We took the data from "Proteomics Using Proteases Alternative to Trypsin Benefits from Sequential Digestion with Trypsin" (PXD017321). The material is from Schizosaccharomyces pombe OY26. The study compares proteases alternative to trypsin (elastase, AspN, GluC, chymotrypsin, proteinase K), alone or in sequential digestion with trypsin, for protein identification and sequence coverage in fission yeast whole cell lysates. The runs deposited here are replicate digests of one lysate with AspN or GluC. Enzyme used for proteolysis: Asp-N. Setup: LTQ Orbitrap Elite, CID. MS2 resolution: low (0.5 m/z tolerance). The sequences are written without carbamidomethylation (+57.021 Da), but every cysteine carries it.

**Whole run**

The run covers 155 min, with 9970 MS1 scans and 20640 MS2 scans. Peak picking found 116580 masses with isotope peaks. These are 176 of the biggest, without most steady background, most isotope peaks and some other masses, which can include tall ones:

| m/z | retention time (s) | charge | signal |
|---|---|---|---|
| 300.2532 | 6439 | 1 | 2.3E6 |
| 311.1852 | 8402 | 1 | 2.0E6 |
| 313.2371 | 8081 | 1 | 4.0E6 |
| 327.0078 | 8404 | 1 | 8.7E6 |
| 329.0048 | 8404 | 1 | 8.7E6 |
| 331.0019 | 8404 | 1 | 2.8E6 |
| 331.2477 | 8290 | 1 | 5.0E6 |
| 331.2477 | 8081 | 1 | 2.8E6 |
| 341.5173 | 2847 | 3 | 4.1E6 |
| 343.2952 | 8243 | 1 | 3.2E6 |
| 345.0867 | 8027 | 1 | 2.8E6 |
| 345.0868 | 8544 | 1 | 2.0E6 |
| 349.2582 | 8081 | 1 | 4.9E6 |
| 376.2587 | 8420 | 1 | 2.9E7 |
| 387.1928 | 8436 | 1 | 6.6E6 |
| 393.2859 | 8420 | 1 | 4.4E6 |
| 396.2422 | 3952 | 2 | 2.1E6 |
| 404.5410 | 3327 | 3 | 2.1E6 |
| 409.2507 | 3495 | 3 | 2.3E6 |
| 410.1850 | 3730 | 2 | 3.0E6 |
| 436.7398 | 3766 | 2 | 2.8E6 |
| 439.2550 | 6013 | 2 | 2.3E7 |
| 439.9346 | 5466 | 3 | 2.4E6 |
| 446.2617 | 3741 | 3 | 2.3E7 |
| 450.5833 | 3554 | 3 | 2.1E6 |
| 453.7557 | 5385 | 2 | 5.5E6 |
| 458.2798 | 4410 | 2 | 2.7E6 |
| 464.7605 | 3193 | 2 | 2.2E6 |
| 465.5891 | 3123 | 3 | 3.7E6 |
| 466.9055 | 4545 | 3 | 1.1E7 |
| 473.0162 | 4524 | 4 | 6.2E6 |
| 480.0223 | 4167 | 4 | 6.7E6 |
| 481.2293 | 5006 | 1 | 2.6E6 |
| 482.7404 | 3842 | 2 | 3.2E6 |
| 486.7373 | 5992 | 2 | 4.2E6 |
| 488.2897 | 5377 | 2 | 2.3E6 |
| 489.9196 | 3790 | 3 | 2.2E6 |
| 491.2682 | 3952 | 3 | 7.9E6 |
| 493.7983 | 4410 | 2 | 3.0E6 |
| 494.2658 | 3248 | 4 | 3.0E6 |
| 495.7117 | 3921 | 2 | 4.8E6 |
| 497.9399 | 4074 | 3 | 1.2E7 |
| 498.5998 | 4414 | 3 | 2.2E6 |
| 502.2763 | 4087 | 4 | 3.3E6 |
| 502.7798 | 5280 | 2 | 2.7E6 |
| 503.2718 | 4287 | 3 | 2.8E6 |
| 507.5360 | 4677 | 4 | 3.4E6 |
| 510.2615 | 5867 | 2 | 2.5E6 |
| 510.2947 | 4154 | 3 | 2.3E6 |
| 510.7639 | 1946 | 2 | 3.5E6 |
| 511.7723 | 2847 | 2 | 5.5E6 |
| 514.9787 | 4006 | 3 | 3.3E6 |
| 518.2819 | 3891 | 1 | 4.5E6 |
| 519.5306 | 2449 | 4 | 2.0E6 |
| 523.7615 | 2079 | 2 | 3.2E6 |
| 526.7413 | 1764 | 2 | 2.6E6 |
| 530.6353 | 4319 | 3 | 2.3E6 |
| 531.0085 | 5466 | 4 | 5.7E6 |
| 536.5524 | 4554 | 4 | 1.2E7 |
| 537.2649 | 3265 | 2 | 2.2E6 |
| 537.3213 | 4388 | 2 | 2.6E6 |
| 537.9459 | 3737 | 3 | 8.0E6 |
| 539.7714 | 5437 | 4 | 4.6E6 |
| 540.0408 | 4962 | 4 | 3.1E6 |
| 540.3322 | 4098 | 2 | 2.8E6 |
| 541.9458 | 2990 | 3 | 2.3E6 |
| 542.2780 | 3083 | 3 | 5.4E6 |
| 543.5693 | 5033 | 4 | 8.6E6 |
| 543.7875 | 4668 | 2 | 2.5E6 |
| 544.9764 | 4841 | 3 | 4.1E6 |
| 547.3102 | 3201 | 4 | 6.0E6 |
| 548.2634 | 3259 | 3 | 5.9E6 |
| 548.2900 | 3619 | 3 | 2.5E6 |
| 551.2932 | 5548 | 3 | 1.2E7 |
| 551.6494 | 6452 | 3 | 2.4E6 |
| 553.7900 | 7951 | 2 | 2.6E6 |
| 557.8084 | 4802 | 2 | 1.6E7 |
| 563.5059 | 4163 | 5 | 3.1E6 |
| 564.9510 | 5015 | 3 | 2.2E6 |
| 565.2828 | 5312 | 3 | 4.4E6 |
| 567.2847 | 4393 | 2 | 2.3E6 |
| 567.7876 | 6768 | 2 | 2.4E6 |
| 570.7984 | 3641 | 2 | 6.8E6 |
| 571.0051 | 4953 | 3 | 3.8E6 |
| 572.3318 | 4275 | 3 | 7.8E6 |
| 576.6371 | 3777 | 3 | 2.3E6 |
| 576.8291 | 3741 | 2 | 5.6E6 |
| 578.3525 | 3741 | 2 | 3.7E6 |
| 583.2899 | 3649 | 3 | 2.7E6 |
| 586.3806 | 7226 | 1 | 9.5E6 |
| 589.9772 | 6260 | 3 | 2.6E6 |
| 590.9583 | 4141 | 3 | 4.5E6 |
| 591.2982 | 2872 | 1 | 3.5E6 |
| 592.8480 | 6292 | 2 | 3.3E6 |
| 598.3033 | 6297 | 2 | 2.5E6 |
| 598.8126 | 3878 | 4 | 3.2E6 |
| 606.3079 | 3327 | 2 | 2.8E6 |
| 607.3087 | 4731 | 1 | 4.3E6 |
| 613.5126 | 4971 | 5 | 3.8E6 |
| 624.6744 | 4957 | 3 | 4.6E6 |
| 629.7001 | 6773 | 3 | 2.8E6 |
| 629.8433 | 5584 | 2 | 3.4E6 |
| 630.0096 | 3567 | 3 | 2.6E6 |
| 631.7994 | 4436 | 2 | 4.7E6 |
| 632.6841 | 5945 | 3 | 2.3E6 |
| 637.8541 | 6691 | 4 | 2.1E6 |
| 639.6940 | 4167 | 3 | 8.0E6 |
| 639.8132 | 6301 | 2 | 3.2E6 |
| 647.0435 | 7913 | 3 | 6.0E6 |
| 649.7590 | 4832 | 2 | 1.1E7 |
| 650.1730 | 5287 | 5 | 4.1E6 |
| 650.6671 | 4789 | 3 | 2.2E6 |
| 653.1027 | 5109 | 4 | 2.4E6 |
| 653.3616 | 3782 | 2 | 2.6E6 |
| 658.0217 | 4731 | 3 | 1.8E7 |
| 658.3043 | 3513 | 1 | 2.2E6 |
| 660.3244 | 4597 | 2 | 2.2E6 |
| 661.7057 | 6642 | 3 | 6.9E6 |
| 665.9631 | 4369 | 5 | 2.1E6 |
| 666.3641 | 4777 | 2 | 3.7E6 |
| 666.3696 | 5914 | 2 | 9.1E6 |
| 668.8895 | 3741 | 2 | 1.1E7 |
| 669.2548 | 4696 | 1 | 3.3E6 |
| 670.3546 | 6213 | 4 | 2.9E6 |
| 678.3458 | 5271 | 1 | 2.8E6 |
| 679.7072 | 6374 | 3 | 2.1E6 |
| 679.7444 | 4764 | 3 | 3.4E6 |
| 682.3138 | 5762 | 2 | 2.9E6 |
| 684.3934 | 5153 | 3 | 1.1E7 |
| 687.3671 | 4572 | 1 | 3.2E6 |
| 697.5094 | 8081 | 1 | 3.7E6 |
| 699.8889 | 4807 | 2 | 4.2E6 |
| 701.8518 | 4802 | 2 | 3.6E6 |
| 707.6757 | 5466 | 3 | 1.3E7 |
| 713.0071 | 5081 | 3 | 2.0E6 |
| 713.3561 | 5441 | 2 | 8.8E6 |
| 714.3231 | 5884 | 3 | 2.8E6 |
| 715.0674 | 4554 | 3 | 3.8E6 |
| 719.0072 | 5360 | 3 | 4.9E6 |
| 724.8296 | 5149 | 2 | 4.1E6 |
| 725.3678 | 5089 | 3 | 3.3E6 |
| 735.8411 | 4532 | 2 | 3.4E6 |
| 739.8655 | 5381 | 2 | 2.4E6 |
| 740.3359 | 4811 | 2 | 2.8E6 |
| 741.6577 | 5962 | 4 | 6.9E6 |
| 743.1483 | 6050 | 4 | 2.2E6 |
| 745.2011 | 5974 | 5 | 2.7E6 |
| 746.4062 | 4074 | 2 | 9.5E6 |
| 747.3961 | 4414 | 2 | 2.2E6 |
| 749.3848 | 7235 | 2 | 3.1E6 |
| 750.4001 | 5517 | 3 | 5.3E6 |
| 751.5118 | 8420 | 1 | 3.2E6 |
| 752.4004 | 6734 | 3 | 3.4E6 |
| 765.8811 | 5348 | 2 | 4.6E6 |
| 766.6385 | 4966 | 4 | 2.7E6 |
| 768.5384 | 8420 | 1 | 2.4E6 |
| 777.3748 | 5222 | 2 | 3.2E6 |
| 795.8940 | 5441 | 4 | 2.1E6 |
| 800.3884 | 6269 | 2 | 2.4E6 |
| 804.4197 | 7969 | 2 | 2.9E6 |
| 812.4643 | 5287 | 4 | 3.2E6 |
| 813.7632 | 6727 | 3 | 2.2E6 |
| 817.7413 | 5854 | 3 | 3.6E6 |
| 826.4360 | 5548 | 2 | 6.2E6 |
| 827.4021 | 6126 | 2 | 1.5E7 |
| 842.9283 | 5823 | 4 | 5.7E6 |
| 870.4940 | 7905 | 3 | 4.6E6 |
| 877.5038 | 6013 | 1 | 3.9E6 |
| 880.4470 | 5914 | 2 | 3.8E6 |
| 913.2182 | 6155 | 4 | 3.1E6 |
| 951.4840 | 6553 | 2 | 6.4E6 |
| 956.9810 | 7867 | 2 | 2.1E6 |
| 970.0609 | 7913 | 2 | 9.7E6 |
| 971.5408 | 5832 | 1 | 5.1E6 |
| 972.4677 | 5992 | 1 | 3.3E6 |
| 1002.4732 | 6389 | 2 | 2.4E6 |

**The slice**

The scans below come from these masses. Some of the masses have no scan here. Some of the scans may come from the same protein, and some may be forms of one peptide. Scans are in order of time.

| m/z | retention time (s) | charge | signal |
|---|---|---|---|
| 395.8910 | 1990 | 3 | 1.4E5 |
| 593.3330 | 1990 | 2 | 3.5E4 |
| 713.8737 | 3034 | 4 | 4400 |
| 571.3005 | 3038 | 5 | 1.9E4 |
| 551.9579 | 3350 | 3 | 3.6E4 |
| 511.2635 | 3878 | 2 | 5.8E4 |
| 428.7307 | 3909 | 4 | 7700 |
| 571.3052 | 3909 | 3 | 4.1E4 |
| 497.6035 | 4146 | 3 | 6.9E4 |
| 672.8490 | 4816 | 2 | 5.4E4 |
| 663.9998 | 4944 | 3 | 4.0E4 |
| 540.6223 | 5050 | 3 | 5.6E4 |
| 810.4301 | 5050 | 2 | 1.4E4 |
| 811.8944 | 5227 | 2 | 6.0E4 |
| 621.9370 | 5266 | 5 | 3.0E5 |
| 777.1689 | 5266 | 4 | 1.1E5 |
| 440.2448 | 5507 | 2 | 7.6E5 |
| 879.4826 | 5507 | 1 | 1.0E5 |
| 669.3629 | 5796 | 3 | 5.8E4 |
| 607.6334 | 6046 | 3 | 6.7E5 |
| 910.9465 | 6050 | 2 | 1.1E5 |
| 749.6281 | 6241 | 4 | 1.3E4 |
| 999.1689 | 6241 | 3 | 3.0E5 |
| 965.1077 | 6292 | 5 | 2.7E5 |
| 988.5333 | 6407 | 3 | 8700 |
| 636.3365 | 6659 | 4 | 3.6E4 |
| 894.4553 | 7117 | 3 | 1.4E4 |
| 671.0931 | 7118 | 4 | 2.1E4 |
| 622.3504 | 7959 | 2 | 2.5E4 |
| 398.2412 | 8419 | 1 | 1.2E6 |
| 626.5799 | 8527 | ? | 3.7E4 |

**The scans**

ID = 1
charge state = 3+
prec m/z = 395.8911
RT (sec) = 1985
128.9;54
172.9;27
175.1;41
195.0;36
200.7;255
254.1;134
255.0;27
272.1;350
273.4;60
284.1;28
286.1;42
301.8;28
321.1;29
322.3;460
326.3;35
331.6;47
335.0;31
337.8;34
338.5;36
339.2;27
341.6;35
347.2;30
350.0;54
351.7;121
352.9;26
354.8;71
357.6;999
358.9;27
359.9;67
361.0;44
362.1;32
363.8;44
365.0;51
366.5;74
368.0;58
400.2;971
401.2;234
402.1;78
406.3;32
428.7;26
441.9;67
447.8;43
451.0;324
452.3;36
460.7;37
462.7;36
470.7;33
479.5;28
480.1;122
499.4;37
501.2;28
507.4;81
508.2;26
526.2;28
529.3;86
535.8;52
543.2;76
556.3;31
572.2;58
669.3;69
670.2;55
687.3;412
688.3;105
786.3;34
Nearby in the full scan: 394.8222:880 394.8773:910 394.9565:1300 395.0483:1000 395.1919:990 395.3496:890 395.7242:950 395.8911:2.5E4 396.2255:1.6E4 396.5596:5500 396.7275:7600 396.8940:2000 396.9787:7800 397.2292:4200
What each peak is:
| m/z | ion |
|---|---|
| 400.2 | y3 |
| 200.7 | y3^2 |
| 499.4 | y4 |
| 556.3 | y5 |
| 322.3 | y6^2 |
| 451.0 | y8^2 |
| 507.4 | y9^2 |
| 357.6 | y10^3 |
| 172.9 | b2 |
| 543.2 | b5 |
| 272.1 | b5^2 |
| 687.3 | b7 |
| 786.3 | b8 |
| 351.7 | y10-H2O^3 |
| 401.2 | y3 iso1 |
| 688.3 | b7 iso1 |
Interpretation: DGIKESGVPRK
Confidence: almost certain
Protein: Uncharacterized oxidoreductase C26F1.07 (SPAC26F1.07, Q10494)

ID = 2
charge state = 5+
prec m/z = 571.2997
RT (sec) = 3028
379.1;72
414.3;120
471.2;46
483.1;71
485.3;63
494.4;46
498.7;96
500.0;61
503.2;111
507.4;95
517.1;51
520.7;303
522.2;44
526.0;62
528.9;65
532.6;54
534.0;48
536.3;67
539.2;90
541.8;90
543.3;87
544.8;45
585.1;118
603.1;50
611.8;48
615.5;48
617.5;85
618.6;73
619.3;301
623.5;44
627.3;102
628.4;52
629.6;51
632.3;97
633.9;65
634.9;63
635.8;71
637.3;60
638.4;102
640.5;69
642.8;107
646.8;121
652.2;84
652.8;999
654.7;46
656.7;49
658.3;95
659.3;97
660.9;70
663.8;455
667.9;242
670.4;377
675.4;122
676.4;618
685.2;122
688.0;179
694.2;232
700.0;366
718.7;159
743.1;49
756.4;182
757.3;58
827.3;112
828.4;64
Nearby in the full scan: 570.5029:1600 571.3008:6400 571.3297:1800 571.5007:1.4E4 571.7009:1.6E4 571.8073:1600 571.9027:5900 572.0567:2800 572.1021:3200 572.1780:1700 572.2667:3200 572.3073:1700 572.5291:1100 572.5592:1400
What each peak is:
| m/z | ion |
|---|---|
| 585.1 | y15^3 |
| 676.4 | y18^3 |
| 485.3 | b5 |
| 627.3 | b7 |
| 756.4 | b8 |
| 827.3 | b9 |
| 539.2 | b6-NH3 |
| 414.3 | b4 or b9^2 |
| 628.4 | b7 iso1 |
| 757.3 | b8 iso1 |
| 828.4 | b9 iso1 |
Interpretation: DAVKAAAEAATTTPVTKKHQMPKHYAS
Confidence: highly likely
Protein: 5-aminolevulinate synthase, mitochondrial (hem1, O14092)

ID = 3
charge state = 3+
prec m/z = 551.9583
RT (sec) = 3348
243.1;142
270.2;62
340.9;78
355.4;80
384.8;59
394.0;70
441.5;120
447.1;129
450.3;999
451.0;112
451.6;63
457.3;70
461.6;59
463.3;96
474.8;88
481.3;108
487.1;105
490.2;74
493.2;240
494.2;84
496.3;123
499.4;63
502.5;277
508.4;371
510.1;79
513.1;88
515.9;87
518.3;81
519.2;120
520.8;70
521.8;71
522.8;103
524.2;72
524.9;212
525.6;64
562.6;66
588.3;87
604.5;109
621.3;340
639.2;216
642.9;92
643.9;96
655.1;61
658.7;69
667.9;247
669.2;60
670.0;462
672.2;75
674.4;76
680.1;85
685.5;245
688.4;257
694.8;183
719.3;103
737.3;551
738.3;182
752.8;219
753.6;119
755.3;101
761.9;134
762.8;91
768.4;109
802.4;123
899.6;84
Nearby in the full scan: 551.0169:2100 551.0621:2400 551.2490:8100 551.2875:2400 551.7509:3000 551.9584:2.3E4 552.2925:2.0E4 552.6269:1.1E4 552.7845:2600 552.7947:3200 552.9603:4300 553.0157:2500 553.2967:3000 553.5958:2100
What each peak is: no assignments
Interpretation: no reliable match

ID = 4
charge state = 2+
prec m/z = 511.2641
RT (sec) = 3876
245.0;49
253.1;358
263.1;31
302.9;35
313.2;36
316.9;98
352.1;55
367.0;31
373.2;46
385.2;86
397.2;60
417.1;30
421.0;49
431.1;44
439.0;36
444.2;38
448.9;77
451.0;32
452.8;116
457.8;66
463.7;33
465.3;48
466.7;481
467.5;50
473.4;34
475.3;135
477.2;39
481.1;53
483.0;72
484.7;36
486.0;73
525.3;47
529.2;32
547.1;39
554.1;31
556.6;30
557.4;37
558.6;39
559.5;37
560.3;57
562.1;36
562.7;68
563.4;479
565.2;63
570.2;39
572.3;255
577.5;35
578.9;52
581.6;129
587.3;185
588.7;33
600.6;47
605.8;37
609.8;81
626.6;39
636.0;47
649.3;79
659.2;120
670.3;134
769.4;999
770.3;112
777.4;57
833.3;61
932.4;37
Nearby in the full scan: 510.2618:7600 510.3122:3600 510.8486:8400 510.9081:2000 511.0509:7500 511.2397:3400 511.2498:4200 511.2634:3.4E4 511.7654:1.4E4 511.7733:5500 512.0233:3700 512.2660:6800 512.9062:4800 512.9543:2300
What each peak is:
| m/z | ion |
|---|---|
| 253.1 | y2 |
| 352.1 | y3 |
| 465.3 | y4 |
| 649.3 | y6 |
| 777.4 | y7 |
| 245.0 | b2 |
| 373.2 | b3 |
| 670.3 | b6 |
| 769.4 | b7 |
| 385.2 | b7^2 |
| 932.4 | b8 |
| 466.7 | b8^2 |
| 770.3 | b7 iso1 |
Interpretation: DEKPSIVYA
Confidence: almost certain
Protein: Hydrolase C26A3.11 (SPAC26A3.11, Q10166)

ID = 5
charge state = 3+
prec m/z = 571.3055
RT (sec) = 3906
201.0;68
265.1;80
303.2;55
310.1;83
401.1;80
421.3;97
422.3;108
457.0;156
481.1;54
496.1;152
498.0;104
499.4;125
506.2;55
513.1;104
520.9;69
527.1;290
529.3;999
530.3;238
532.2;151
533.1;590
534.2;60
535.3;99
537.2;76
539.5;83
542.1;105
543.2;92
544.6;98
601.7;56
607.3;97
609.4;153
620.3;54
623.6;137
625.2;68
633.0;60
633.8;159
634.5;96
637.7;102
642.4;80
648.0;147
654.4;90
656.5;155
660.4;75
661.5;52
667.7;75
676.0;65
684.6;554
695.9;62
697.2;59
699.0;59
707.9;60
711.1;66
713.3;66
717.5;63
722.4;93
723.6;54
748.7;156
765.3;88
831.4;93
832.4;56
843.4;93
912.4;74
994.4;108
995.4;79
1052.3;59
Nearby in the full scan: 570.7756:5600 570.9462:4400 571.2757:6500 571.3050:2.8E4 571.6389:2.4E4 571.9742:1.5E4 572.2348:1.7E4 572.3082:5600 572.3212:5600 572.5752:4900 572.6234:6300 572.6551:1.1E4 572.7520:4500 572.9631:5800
What each peak is:
| m/z | ion |
|---|---|
| 303.2 | y2 |
| 529.3 | y4 |
| 265.1 | y4^2 |
| 642.4 | y5 |
| 843.4 | y8 |
| 422.3 | y8^2 |
| 496.1 | y9^2 |
| 633.8 | y11^2 |
| 684.6 | y12^2 |
| 748.7 | y13^2 |
| 499.4 | y13^3 |
| 533.1 | y14^3 |
| 609.4 | b5 |
| 722.4 | b6 |
| 530.3 | y4 iso1 |
Interpretation: DTKTYLFGGSIPERK
Confidence: almost certain
Protein: Hydrolase C26A3.11 (SPAC26A3.11, Q10166)

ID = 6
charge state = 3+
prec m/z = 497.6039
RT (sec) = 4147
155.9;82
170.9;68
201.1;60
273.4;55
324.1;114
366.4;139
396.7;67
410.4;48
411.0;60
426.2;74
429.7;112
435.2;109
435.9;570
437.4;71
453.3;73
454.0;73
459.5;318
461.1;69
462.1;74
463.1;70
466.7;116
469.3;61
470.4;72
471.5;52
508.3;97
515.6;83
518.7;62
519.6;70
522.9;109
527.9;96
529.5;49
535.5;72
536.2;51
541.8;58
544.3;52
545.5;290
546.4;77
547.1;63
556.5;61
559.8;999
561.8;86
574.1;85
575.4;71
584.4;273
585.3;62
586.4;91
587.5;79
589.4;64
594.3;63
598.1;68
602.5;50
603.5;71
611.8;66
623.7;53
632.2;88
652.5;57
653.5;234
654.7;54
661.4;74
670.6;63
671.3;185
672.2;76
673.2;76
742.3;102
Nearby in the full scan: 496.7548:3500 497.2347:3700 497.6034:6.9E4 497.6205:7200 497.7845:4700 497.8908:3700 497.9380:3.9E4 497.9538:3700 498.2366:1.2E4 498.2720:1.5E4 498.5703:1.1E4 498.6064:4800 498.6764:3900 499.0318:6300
What each peak is:
| m/z | ion |
|---|---|
| 155.9 | y1 |
| 469.3 | y4 |
| 671.3 | y6 |
| 742.3 | y7 |
| 527.9 | y10^2 |
| 435.9 | y12^3 |
| 459.5 | y13^3 |
| 324.1 | b3 |
| 508.3 | b5 |
| 611.8 | b12^2 |
| 584.4 | y11^2 or y5 |
| 672.2 | y6 iso1 |
Interpretation: DAHLAKLASDSLLH
Confidence: almost certain
Protein: 5-aminolevulinate synthase, mitochondrial (hem1, O14092)

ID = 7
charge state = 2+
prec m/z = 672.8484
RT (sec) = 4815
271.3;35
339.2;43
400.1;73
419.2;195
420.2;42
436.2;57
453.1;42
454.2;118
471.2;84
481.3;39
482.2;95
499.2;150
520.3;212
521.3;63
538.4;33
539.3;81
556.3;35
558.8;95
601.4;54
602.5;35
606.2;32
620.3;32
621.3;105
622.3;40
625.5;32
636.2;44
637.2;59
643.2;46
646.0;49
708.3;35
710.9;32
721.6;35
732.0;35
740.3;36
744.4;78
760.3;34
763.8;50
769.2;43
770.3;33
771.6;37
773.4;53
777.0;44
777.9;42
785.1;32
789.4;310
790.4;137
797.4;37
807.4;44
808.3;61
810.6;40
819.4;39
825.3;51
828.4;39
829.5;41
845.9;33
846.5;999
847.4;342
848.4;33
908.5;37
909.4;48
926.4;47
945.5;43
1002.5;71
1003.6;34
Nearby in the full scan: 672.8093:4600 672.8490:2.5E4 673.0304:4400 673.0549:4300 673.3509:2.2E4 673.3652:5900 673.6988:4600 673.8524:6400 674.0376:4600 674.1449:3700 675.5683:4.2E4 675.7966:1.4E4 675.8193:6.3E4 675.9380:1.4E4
What each peak is:
| m/z | ion |
|---|---|
| 419.2 | y3 |
| 520.3 | y4 |
| 621.3 | y5 |
| 789.4 | y7 |
| 846.5 | y8 |
| 945.5 | y9 |
| 1002.5 | y10 |
| 558.8 | y11^2 |
| 400.1 | b4 |
| 499.2 | b5 |
| 556.3 | b6 |
| 825.3 | b9 |
| 926.4 | b10 |
| 828.4 | y8-H2O |
| 482.2 | b5-NH3 |
| 539.3 | b6-NH3 |
| 807.4 | b9-H2O |
| 808.3 | b9-NH3 |
| 908.5 | b10-H2O |
| 909.4 | b10-NH3 |
| 471.2 | a5 |
| 797.4 | a9 |
| 420.2 | y3 iso1 |
| 521.3 | y4 iso1 |
| 622.3 | y5 iso1 |
| 790.4 | y7 iso1 |
| 847.4 | y8 iso1 |
| 1003.6 | y10 iso1 |
Interpretation: DLNGVGPATTPRF
Confidence: almost certain
Protein: 5-aminolevulinate synthase, mitochondrial (hem1, O14092)

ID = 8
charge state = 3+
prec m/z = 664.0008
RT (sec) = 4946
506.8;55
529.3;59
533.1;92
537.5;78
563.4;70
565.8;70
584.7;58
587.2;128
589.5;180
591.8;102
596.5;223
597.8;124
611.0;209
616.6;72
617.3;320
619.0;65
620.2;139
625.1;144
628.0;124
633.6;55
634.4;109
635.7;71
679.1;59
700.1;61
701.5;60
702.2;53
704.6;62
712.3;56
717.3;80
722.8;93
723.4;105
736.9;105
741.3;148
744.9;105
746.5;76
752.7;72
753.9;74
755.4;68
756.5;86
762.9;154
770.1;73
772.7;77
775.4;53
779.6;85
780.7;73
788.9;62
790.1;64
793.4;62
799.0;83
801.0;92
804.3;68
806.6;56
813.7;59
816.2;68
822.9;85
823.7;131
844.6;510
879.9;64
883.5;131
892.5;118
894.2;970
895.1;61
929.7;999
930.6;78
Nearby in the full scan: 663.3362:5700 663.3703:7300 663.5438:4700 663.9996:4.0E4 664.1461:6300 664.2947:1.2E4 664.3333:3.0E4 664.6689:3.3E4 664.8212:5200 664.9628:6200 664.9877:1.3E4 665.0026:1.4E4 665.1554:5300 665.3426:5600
What each peak is:
| m/z | ion |
|---|---|
| 611.0 | b11^2 |
| 762.9 | b14^2 |
| 844.6 | b15^2 |
| 894.2 | b16^2 |
| 929.7 | b17^2 |
Interpretation: DLHQKPAALVFGSCYVAN
Confidence: highly likely
Protein: 5-aminolevulinate synthase, mitochondrial (hem1, O14092)

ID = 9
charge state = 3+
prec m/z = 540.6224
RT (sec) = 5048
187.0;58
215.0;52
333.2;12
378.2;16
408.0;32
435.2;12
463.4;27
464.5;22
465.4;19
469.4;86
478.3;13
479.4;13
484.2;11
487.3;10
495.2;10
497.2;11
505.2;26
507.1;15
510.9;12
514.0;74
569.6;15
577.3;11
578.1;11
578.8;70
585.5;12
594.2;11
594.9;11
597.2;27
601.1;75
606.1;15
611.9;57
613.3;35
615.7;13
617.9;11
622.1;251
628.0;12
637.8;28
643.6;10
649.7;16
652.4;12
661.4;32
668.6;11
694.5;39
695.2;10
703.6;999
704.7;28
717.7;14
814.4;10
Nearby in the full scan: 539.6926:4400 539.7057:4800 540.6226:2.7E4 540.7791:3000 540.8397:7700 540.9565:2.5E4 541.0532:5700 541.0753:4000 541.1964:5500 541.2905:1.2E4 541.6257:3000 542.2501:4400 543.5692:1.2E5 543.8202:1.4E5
What each peak is:
| m/z | ion |
|---|---|
| 408.0 | y7^2 |
| 514.0 | y9^2 |
| 622.1 | y11^2 |
| 703.6 | y12^2 |
| 469.4 | y12^3 |
| 215.0 | b2 |
| 694.5 | y12-H2O^2 |
| 187.0 | a2 |
Interpretation: DVYSEVLPALKKEE
Confidence: almost certain
Protein: Hydrolase C26A3.11 (SPAC26A3.11, Q10166)

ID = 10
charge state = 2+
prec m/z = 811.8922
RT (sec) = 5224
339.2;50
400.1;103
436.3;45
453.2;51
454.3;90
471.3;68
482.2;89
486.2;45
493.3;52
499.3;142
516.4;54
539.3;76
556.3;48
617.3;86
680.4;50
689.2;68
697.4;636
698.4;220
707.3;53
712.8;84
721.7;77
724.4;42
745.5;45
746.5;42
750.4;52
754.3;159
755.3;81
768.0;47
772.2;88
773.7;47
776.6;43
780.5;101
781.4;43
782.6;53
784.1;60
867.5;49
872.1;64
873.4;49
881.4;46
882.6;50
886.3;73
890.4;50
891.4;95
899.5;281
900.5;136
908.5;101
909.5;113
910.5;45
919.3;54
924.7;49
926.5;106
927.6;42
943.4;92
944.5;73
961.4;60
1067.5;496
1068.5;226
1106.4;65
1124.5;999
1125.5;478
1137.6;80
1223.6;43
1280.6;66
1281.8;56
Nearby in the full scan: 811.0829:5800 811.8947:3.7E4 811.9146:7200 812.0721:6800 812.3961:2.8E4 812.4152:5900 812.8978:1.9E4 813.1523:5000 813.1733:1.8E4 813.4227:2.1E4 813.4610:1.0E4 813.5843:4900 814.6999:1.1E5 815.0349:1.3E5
Compared with scan 7, the neutral mass is about 278.09 Da heavier. The peaks in common include that scan's b4, b5, b6 and b10. Moved by the same mass: that scan's y3 to 697.4 (y5 here), y5 to 899.5 (y7 here), y7 to 1067.5 (y9 here), y8 to 1124.5 (y10 here), y9 to 1223.6 (y11 here).
What each peak is:
| m/z | ion |
|---|---|
| 697.4 | y5 |
| 899.5 | y7 |
| 1067.5 | y9 |
| 1124.5 | y10 |
| 1223.6 | y11 |
| 1280.6 | y12 |
| 754.3 | y14^2 |
| 400.1 | b4 |
| 499.3 | b5 |
| 556.3 | b6 |
| 724.4 | b8 |
| 926.5 | b10 |
| 780.5 | y6-H2O |
| 881.4 | y7-H2O |
| 1106.4 | y10-H2O |
| 482.2 | b5-NH3 |
| 539.3 | b6-NH3 |
| 707.3 | b8-NH3 |
| 908.5 | b10-H2O |
| 909.5 | b10-NH3 |
| 471.3 | a5 |
| 698.4 | y5 iso1 |
| 900.5 | y7 iso1 |
| 910.5 | b10-NH3 iso1 |
| 927.6 | b10 iso1 |
| 1068.5 | y9 iso1 |
| 1125.5 | y10 iso1 |
Interpretation: DLNGVGPATTPRFDY
Confidence: almost certain
Protein: 5-aminolevulinate synthase, mitochondrial (hem1, O14092)

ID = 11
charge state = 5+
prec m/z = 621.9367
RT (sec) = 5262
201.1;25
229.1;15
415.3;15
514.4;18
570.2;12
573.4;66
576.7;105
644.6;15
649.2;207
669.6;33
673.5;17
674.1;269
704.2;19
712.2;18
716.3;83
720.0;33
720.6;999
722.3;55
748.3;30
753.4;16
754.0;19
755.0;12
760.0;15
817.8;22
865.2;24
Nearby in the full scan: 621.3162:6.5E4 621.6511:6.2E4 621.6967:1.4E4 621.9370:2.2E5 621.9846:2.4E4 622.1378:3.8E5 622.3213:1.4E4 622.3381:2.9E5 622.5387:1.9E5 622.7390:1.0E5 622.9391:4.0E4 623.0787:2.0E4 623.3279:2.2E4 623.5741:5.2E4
What each peak is:
| m/z | ion |
|---|---|
| 748.3 | y14^2 |
| 865.2 | y23^3 |
| 201.1 | a2 |
Interpretation: DIWVTSKLWCNAHAPEAVPKALEKTLK
Confidence: about even
Protein: Uncharacterized oxidoreductase C26F1.07 (SPAC26F1.07, Q10494), if the peptide is right

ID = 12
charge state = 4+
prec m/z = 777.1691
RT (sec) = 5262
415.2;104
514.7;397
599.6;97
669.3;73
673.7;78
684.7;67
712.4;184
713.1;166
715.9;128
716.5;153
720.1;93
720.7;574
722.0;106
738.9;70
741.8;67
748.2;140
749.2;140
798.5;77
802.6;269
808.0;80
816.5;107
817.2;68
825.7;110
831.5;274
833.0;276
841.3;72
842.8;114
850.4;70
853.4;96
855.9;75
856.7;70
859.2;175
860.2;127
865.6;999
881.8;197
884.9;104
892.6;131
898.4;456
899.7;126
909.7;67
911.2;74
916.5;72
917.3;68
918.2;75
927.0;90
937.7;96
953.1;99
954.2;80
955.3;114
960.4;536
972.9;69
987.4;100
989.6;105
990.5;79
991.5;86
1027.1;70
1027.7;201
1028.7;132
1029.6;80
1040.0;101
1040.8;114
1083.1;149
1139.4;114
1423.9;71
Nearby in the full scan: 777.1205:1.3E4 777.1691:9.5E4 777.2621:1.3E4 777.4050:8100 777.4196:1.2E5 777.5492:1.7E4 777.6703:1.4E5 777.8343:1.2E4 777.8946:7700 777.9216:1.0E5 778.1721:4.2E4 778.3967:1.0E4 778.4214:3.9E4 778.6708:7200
What each peak is:
| m/z | ion |
|---|---|
| 802.6 | y7 |
| 1027.7 | y9 |
| 514.7 | y9^2 |
| 599.6 | y11^2 |
| 712.4 | y13^2 |
| 748.2 | y14^2 |
| 816.5 | y15^2 |
| 831.5 | y22^3 |
| 415.2 | b3 |
| 955.3 | b16^2 |
| 1040.0 | b18^2 |
| 987.4 | b26^3 |
| 833.0 | b14-H2O^2 |
| 881.8 | b15-H2O^2 |
| 1028.7 | y9 iso1 |
Interpretation: DIWVTSKLWCNAHAPEAVPKALEKTLK
Confidence: highly likely
Protein: Uncharacterized oxidoreductase C26F1.07 (SPAC26F1.07, Q10494)

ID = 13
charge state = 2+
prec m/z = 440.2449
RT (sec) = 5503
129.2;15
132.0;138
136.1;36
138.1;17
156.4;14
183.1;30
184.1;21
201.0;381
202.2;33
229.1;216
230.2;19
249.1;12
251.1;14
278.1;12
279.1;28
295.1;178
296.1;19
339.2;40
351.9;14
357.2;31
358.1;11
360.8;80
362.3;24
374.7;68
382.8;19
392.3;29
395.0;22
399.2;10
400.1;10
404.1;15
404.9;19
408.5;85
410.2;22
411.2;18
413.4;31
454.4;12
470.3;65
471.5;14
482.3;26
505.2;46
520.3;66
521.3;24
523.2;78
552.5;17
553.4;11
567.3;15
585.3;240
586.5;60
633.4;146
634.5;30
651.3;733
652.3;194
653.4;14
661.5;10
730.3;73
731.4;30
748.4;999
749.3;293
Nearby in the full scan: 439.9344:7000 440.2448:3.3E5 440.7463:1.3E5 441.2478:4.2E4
What each peak is:
| m/z | ion |
|---|---|
| 132.0 | y1 |
| 295.1 | y2 |
| 410.2 | y3 |
| 523.2 | y4 |
| 651.3 | y5 |
| 229.1 | b2 |
| 357.2 | b3 |
| 470.3 | b4 |
| 585.3 | b5 |
| 748.4 | b6 |
| 505.2 | y4-H2O |
| 633.4 | y5-H2O |
| 339.2 | b3-H2O |
| 730.3 | b6-H2O |
| 201.0 | a2 |
| 136.1 | imm. Y |
| 358.1 | b3 iso1 |
| 471.5 | b4 iso1 |
| 586.5 | b5 iso1 |
| 634.5 | y5-H2O iso1 |
| 652.3 | y5 iso1 |
| 749.3 | b6 iso1 |
Interpretation: DLKLDYL
Confidence: almost certain
Protein: Uncharacterized oxidoreductase C26F1.07 (SPAC26F1.07, Q10494)

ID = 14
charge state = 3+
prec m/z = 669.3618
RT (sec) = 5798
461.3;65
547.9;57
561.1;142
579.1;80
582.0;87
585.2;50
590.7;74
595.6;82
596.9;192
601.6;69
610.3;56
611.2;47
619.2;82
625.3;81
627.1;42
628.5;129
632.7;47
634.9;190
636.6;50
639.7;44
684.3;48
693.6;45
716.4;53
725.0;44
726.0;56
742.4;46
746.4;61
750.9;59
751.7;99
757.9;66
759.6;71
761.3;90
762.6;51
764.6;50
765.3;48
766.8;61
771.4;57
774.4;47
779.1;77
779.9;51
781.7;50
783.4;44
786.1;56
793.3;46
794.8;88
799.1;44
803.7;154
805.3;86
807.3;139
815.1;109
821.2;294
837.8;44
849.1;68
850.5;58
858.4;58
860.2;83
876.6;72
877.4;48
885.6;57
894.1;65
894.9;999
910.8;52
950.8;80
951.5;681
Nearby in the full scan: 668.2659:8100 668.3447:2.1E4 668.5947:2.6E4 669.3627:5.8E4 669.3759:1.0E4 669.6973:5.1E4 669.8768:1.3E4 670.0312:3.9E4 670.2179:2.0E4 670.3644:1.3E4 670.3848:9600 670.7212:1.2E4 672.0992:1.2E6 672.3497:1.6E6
What each peak is:
| m/z | ion |
|---|---|
| 850.5 | y7 |
| 803.7 | y14^2 |
| 860.2 | y15^2 |
| 579.1 | b11^2 |
| 821.2 | b15^2 |
| 894.9 | b16^2 |
| 596.9 | b16^3 |
| 951.5 | b17^2 |
Interpretation: DATLSTLGRKLPNCIFLS
Confidence: almost certain
Protein: 5-aminolevulinate synthase, mitochondrial (hem1, O14092)

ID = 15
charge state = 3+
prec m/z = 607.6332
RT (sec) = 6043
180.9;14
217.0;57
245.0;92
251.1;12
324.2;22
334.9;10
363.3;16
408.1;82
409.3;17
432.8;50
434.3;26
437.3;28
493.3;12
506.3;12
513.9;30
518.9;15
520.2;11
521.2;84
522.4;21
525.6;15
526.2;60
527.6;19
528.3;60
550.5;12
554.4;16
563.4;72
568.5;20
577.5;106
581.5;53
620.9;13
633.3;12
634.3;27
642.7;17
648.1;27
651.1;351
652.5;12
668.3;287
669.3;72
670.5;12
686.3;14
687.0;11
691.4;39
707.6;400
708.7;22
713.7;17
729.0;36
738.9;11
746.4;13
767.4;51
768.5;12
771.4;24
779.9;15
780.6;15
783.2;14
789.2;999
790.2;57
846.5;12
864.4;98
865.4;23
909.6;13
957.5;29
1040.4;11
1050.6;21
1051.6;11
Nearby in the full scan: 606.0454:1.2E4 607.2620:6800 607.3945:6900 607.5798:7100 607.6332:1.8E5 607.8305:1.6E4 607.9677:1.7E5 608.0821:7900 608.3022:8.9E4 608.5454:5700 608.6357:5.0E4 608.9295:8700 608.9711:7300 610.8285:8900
What each peak is:
| m/z | ion |
|---|---|
| 668.3 | y6 |
| 767.4 | y7 |
| 864.4 | y8 |
| 432.8 | y8^2 |
| 1050.6 | y9 |
| 651.1 | y11^2 |
| 707.6 | y12^2 |
| 789.2 | y13^2 |
| 245.0 | b2 |
| 408.1 | b3 |
| 521.2 | b4 |
| 634.3 | b5 |
| 771.4 | b6 |
| 957.5 | b7 |
| 577.5 | b9^2 |
| 217.0 | a2 |
| 409.3 | b3 iso1 |
| 669.3 | y6 iso1 |
| 768.5 | y7 iso1 |
| 865.4 | y8 iso1 |
| 1051.6 | y9 iso1 |
Interpretation: DEYLIHWPVSFKTGE
Confidence: almost certain
Protein: Uncharacterized oxidoreductase C26F1.07 (SPAC26F1.07, Q10494)

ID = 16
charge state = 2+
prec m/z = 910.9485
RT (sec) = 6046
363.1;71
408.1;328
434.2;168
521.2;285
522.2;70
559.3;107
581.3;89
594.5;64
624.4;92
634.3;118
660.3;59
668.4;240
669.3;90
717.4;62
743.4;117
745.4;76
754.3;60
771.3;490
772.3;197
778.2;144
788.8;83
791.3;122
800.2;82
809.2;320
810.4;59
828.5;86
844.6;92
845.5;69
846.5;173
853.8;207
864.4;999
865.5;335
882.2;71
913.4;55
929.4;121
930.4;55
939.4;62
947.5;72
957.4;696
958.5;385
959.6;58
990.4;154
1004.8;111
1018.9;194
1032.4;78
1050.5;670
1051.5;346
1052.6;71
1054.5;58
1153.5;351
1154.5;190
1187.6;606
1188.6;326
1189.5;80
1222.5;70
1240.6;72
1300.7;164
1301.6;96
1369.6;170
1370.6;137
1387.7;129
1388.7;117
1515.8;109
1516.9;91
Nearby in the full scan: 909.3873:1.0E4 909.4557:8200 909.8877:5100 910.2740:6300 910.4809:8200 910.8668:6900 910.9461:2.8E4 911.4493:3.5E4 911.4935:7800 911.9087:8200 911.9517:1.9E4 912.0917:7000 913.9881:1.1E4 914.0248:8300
Same neutral mass as scan 15, at another charge and at about the same time. Recurring here: that scan's b4, b5, b6, b7, y6, y8, y9 and y13^2.
What each peak is:
| m/z | ion |
|---|---|
| 434.2 | y4 |
| 581.3 | y5 |
| 668.4 | y6 |
| 864.4 | y8 |
| 1050.5 | y9 |
| 1187.6 | y10 |
| 594.5 | y10^2 |
| 1300.7 | y11 |
| 788.8 | y13^2 |
| 408.1 | b3 |
| 521.2 | b4 |
| 634.3 | b5 |
| 771.3 | b6 |
| 957.4 | b7 |
| 1054.5 | b8 |
| 1153.5 | b9 |
| 1240.6 | b10 |
| 1387.7 | b11 |
| 1515.8 | b12 |
| 809.2 | b13^2 |
| 1032.4 | y9-H2O |
| 844.6 | y14-H2O^2 |
| 754.3 | b6-NH3 |
| 939.4 | b7-H2O |
| 1222.5 | b10-H2O |
| 1369.6 | b11-H2O |
| 743.4 | a6 |
| 929.4 | a7 |
| 522.2 | b4 iso1 |
| 669.3 | y6 iso1 |
| 772.3 | b6 iso1 |
| 865.5 | y8 iso1 |
| 958.5 | b7 iso1 |
| 1051.5 | y9 iso1 |
| 1154.5 | b9 iso1 |
| 1188.6 | y10 iso1 |
| 1301.6 | y11 iso1 |
| 1370.6 | b11-H2O iso1 |
| 1388.7 | b11 iso1 |
| 1516.9 | b12 iso1 |
Interpretation: DEYLIHWPVSFKTGE
Confidence: almost certain
Protein: Uncharacterized oxidoreductase C26F1.07 (SPAC26F1.07, Q10494)

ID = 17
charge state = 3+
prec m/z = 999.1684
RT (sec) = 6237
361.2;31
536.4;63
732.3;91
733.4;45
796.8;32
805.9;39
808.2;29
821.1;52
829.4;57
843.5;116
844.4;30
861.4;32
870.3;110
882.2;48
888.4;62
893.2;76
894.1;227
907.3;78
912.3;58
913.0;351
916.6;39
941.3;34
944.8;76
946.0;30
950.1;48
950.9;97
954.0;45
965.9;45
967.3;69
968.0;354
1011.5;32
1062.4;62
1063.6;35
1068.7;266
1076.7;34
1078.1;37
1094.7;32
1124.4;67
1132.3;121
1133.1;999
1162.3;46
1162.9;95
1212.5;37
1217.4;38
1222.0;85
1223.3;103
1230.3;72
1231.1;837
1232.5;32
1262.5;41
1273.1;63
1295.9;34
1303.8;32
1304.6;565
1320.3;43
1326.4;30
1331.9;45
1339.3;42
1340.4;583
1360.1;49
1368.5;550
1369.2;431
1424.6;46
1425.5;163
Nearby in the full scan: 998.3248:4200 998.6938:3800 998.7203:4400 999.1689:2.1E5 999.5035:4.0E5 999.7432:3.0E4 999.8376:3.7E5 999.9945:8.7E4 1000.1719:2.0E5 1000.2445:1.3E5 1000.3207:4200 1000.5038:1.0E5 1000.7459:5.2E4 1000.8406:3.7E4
What each peak is:
| m/z | ion |
|---|---|
| 536.4 | y5 |
| 732.3 | y7 |
| 861.4 | y8 |
| 1162.9 | y21^2 |
| 894.1 | b16^2 |
| 1132.3 | b20^2 |
| 1231.1 | b22^2 |
| 1304.6 | b23^2 |
| 870.3 | b23^3 |
| 1368.5 | b25^2 |
| 843.5 | b15^2 or y8-H2O |
| 1222.0 | b22-H2O^2 or b22-NH3^2 |
| 733.4 | y7 iso1 |
Interpretation: DEINSIGIRARFNQATFSNEPVFAGLE
Confidence: almost certain
Protein: Uncharacterized oxidoreductase C26F1.07 (SPAC26F1.07, Q10494)

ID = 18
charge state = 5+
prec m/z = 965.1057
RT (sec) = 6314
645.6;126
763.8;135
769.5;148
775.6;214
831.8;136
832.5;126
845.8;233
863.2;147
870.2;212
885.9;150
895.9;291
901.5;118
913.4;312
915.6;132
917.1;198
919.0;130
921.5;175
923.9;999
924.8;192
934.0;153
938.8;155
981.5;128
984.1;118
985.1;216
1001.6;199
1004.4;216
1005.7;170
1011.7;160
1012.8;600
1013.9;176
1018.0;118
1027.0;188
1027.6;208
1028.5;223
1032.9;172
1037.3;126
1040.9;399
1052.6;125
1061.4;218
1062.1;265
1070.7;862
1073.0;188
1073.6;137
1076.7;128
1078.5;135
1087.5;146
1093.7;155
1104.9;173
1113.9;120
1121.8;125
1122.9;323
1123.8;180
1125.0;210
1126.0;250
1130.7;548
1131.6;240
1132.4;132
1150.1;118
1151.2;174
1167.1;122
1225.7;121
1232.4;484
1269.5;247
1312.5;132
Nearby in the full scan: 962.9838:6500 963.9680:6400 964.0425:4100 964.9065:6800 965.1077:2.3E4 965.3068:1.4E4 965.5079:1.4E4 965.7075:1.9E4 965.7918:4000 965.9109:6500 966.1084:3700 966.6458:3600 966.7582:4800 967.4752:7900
What each peak is: no assignments
Interpretation: no peptide assigned

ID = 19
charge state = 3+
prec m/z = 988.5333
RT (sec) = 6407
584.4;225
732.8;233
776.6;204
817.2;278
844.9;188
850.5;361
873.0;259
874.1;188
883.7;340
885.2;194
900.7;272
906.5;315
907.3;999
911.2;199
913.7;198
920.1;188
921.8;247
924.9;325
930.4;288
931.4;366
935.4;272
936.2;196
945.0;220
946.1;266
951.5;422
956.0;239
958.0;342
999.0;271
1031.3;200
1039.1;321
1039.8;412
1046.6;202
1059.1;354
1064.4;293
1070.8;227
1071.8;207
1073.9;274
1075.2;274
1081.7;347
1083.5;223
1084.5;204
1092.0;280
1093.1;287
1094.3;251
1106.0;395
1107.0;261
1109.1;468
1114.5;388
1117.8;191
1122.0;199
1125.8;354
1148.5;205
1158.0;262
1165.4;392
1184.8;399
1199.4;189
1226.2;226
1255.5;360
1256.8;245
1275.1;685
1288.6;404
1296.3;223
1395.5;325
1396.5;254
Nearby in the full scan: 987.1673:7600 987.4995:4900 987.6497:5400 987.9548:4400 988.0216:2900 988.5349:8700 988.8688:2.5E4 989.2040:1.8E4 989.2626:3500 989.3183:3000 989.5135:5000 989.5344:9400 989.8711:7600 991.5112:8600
What each peak is:
| m/z | ion |
|---|---|
| 1125.8 | y13 |
| 1083.5 | b9 |
| 1184.8 | b10 |
| 920.1 | b16^2 |
| 1275.1 | b24^2 |
| 850.5 | b24^3 |
| 907.3 | b26^3 |
| 1395.5 | b27^2 |
Interpretation: DTYLRTGLYTAPLPYIPGKEAAGVVAAVG
Confidence: highly likely
Protein: Probable quinone oxidoreductase (zta1, O74489)

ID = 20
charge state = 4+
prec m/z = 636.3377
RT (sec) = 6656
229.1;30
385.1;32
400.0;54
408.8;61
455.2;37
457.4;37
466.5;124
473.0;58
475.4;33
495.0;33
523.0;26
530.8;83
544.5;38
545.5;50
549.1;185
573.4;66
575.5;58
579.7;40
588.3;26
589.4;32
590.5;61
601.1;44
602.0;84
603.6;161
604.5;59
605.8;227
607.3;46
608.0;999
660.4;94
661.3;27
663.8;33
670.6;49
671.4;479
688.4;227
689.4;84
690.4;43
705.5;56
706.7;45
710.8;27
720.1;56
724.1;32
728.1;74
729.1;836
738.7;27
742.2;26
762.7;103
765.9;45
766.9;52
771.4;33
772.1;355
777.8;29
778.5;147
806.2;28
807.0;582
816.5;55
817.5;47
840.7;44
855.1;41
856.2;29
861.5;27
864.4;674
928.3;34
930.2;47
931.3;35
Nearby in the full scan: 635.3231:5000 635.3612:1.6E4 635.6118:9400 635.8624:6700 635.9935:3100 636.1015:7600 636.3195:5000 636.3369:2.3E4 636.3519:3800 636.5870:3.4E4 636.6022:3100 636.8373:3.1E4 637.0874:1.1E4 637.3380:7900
What each peak is:
| m/z | ion |
|---|---|
| 229.1 | y2 |
| 573.4 | y6 |
| 688.4 | y7 |
| 816.5 | y8 |
| 549.1 | y11^2 |
| 605.8 | y12^2 |
| 807.0 | y16^2 |
| 772.1 | b13^2 |
| 864.4 | b15^2 |
| 671.4 | b5-H2O or y7-NH3 |
Interpretation: FQYYSKLDSSLLPAIKDTVGSPL
Confidence: highly likely

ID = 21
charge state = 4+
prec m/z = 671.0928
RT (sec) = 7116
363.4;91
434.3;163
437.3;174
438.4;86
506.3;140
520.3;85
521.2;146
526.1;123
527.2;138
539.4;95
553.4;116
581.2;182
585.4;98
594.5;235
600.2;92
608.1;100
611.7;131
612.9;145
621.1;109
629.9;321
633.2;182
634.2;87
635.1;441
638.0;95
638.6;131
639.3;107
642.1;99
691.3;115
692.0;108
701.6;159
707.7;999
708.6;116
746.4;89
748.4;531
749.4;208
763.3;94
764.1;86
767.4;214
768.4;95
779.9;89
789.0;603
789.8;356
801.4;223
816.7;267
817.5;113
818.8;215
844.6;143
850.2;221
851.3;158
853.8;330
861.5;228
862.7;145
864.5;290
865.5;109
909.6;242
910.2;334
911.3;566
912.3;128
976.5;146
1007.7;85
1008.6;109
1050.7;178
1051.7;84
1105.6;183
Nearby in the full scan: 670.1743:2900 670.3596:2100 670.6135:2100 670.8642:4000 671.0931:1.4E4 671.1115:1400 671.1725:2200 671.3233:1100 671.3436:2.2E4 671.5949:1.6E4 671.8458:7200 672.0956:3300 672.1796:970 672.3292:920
Compared with scan 16, this peptide measures about 860.46 Da heavier. The peaks in common include scan 16's y4, y5, y8, y9 and y13^2.
What each peak is:
| m/z | ion |
|---|---|
| 434.3 | y4 |
| 581.2 | y5 |
| 767.4 | y7 |
| 864.5 | y8 |
| 1050.7 | y9 |
| 707.7 | y12^2 |
| 789.0 | y13^2 |
| 853.8 | y14^2 |
| 911.3 | y15^2 |
| 585.4 | b5 |
| 748.4 | b6 |
| 861.5 | b7 |
| 976.5 | b8 |
| 1105.6 | b9 |
| 553.4 | b9^2 |
| 635.1 | b10^2 |
| 691.3 | b11^2 |
| 816.7 | b13^2 |
| 909.6 | b14^2 |
| 1007.7 | b16^2 |
| 768.4 | y7 iso1 |
| 862.7 | b7 iso1 |
| 865.5 | y8 iso1 |
| 1051.7 | y9 iso1 |
Interpretation: DLKLDYLDEYLIHWPVSFKTGE
Confidence: almost certain
Protein: Uncharacterized oxidoreductase C26F1.07 (SPAC26F1.07, Q10494)

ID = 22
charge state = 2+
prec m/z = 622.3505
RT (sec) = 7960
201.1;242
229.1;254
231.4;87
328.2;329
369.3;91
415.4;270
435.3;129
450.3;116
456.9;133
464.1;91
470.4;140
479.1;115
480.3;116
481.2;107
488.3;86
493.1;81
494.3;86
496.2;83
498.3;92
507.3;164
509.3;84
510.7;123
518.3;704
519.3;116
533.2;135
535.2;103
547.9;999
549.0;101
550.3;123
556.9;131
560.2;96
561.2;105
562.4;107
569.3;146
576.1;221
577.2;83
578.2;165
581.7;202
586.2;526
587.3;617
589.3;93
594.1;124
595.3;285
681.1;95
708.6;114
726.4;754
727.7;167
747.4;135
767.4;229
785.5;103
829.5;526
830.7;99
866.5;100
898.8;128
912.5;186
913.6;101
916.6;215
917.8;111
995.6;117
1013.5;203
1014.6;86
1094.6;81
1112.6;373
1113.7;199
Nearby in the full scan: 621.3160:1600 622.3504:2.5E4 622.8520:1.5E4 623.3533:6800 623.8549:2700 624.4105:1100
What each peak is:
| m/z | ion |
|---|---|
| 518.3 | y4 |
| 829.5 | y7 |
| 916.6 | y8 |
| 229.1 | b2 |
| 328.2 | b3 |
| 415.4 | b4 |
| 726.4 | b7 |
| 912.5 | b8 |
| 1013.5 | b9 |
| 1112.6 | b10 |
| 494.3 | b5-H2O |
| 995.6 | b9-H2O |
| 1094.6 | b10-H2O |
| 201.1 | a2 |
| 519.3 | y4 iso1 |
| 830.7 | y7 iso1 |
| 913.6 | b8 iso1 |
| 917.8 | y8 iso1 |
| 1014.6 | b9 iso1 |
| 1113.7 | b10 iso1 |
Interpretation: DLVSPLTWTVI
Confidence: almost certain
Protein: Protein cft1 (cft1, O74733)

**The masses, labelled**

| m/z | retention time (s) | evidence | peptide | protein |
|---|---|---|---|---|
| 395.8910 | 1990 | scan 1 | DGIKESGVPRK | SPAC26F1.07 |
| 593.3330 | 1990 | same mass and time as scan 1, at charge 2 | DGIKESGVPRK | SPAC26F1.07 |
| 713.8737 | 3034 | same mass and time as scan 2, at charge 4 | DAVKAAAEAATTTPVTKKHQMPKHYAS | hem1 |
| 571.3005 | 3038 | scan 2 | DAVKAAAEAATTTPVTKKHQMPKHYAS | hem1 |
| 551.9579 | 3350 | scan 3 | unknown | - |
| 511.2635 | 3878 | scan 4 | DEKPSIVYA | SPAC26A3.11 |
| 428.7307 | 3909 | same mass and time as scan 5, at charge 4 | DTKTYLFGGSIPERK | SPAC26A3.11 |
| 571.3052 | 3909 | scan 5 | DTKTYLFGGSIPERK | SPAC26A3.11 |
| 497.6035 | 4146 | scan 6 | DAHLAKLASDSLLH | hem1 |
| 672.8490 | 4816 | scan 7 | DLNGVGPATTPRF | hem1 |
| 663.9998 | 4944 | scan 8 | DLHQKPAALVFGSCYVAN | hem1 |
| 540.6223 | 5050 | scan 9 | DVYSEVLPALKKEE | SPAC26A3.11 |
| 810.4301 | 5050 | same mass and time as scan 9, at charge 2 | DVYSEVLPALKKEE | SPAC26A3.11 |
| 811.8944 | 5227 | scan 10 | DLNGVGPATTPRFDY | hem1 |
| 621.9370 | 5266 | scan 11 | DIWVTSKLWCNAHAPEAVPKALEKTLK (uncertain) | SPAC26F1.07, if the peptide is right |
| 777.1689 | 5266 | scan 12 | DIWVTSKLWCNAHAPEAVPKALEKTLK | SPAC26F1.07 |
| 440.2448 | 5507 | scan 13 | DLKLDYL | SPAC26F1.07 |
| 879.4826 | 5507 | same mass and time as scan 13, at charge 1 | DLKLDYL | SPAC26F1.07 |
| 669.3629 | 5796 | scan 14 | DATLSTLGRKLPNCIFLS | hem1 |
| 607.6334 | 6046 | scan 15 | DEYLIHWPVSFKTGE | SPAC26F1.07 |
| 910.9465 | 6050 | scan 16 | DEYLIHWPVSFKTGE | SPAC26F1.07 |
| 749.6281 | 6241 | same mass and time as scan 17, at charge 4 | DEINSIGIRARFNQATFSNEPVFAGLE | SPAC26F1.07 |
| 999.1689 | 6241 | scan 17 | DEINSIGIRARFNQATFSNEPVFAGLE | SPAC26F1.07 |
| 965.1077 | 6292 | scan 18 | unknown | - |
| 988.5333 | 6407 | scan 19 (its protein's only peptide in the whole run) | DTYLRTGLYTAPLPYIPGKEAAGVVAAVG | zta1 (rests on one peptide) |
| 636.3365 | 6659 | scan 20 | FQYYSKLDSSLLPAIKDTVGSPL | - |
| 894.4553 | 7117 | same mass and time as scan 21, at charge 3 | DLKLDYLDEYLIHWPVSFKTGE | SPAC26F1.07 |
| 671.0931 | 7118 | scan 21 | DLKLDYLDEYLIHWPVSFKTGE | SPAC26F1.07 |
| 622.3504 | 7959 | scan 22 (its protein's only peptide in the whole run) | DLVSPLTWTVI | cft1 (rests on one peptide) |
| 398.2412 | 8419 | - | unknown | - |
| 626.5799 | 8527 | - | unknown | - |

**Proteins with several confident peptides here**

- Scans 1, 12, 13, 15, 16, 17 and 21: 6 peptides of Uncharacterized oxidoreductase C26F1.07 (SPAC26F1.07, Q10494). These scans cover residues 68-127 and 291-317 of its 321 residues. Scan 11 may belong here too.
- Scans 2, 6, 7, 8, 10 and 14: 6 peptides of 5-aminolevulinate synthase, mitochondrial (hem1, O14092). These scans cover residues 93-134, 230-265 and 466-479 of its 558 residues.
- Scans 4, 5 and 9: 3 peptides of Hydrolase C26A3.11 (SPAC26A3.11, Q10166). These scans cover residues 117-131, 278-286 and 309-322 of its 322 residues.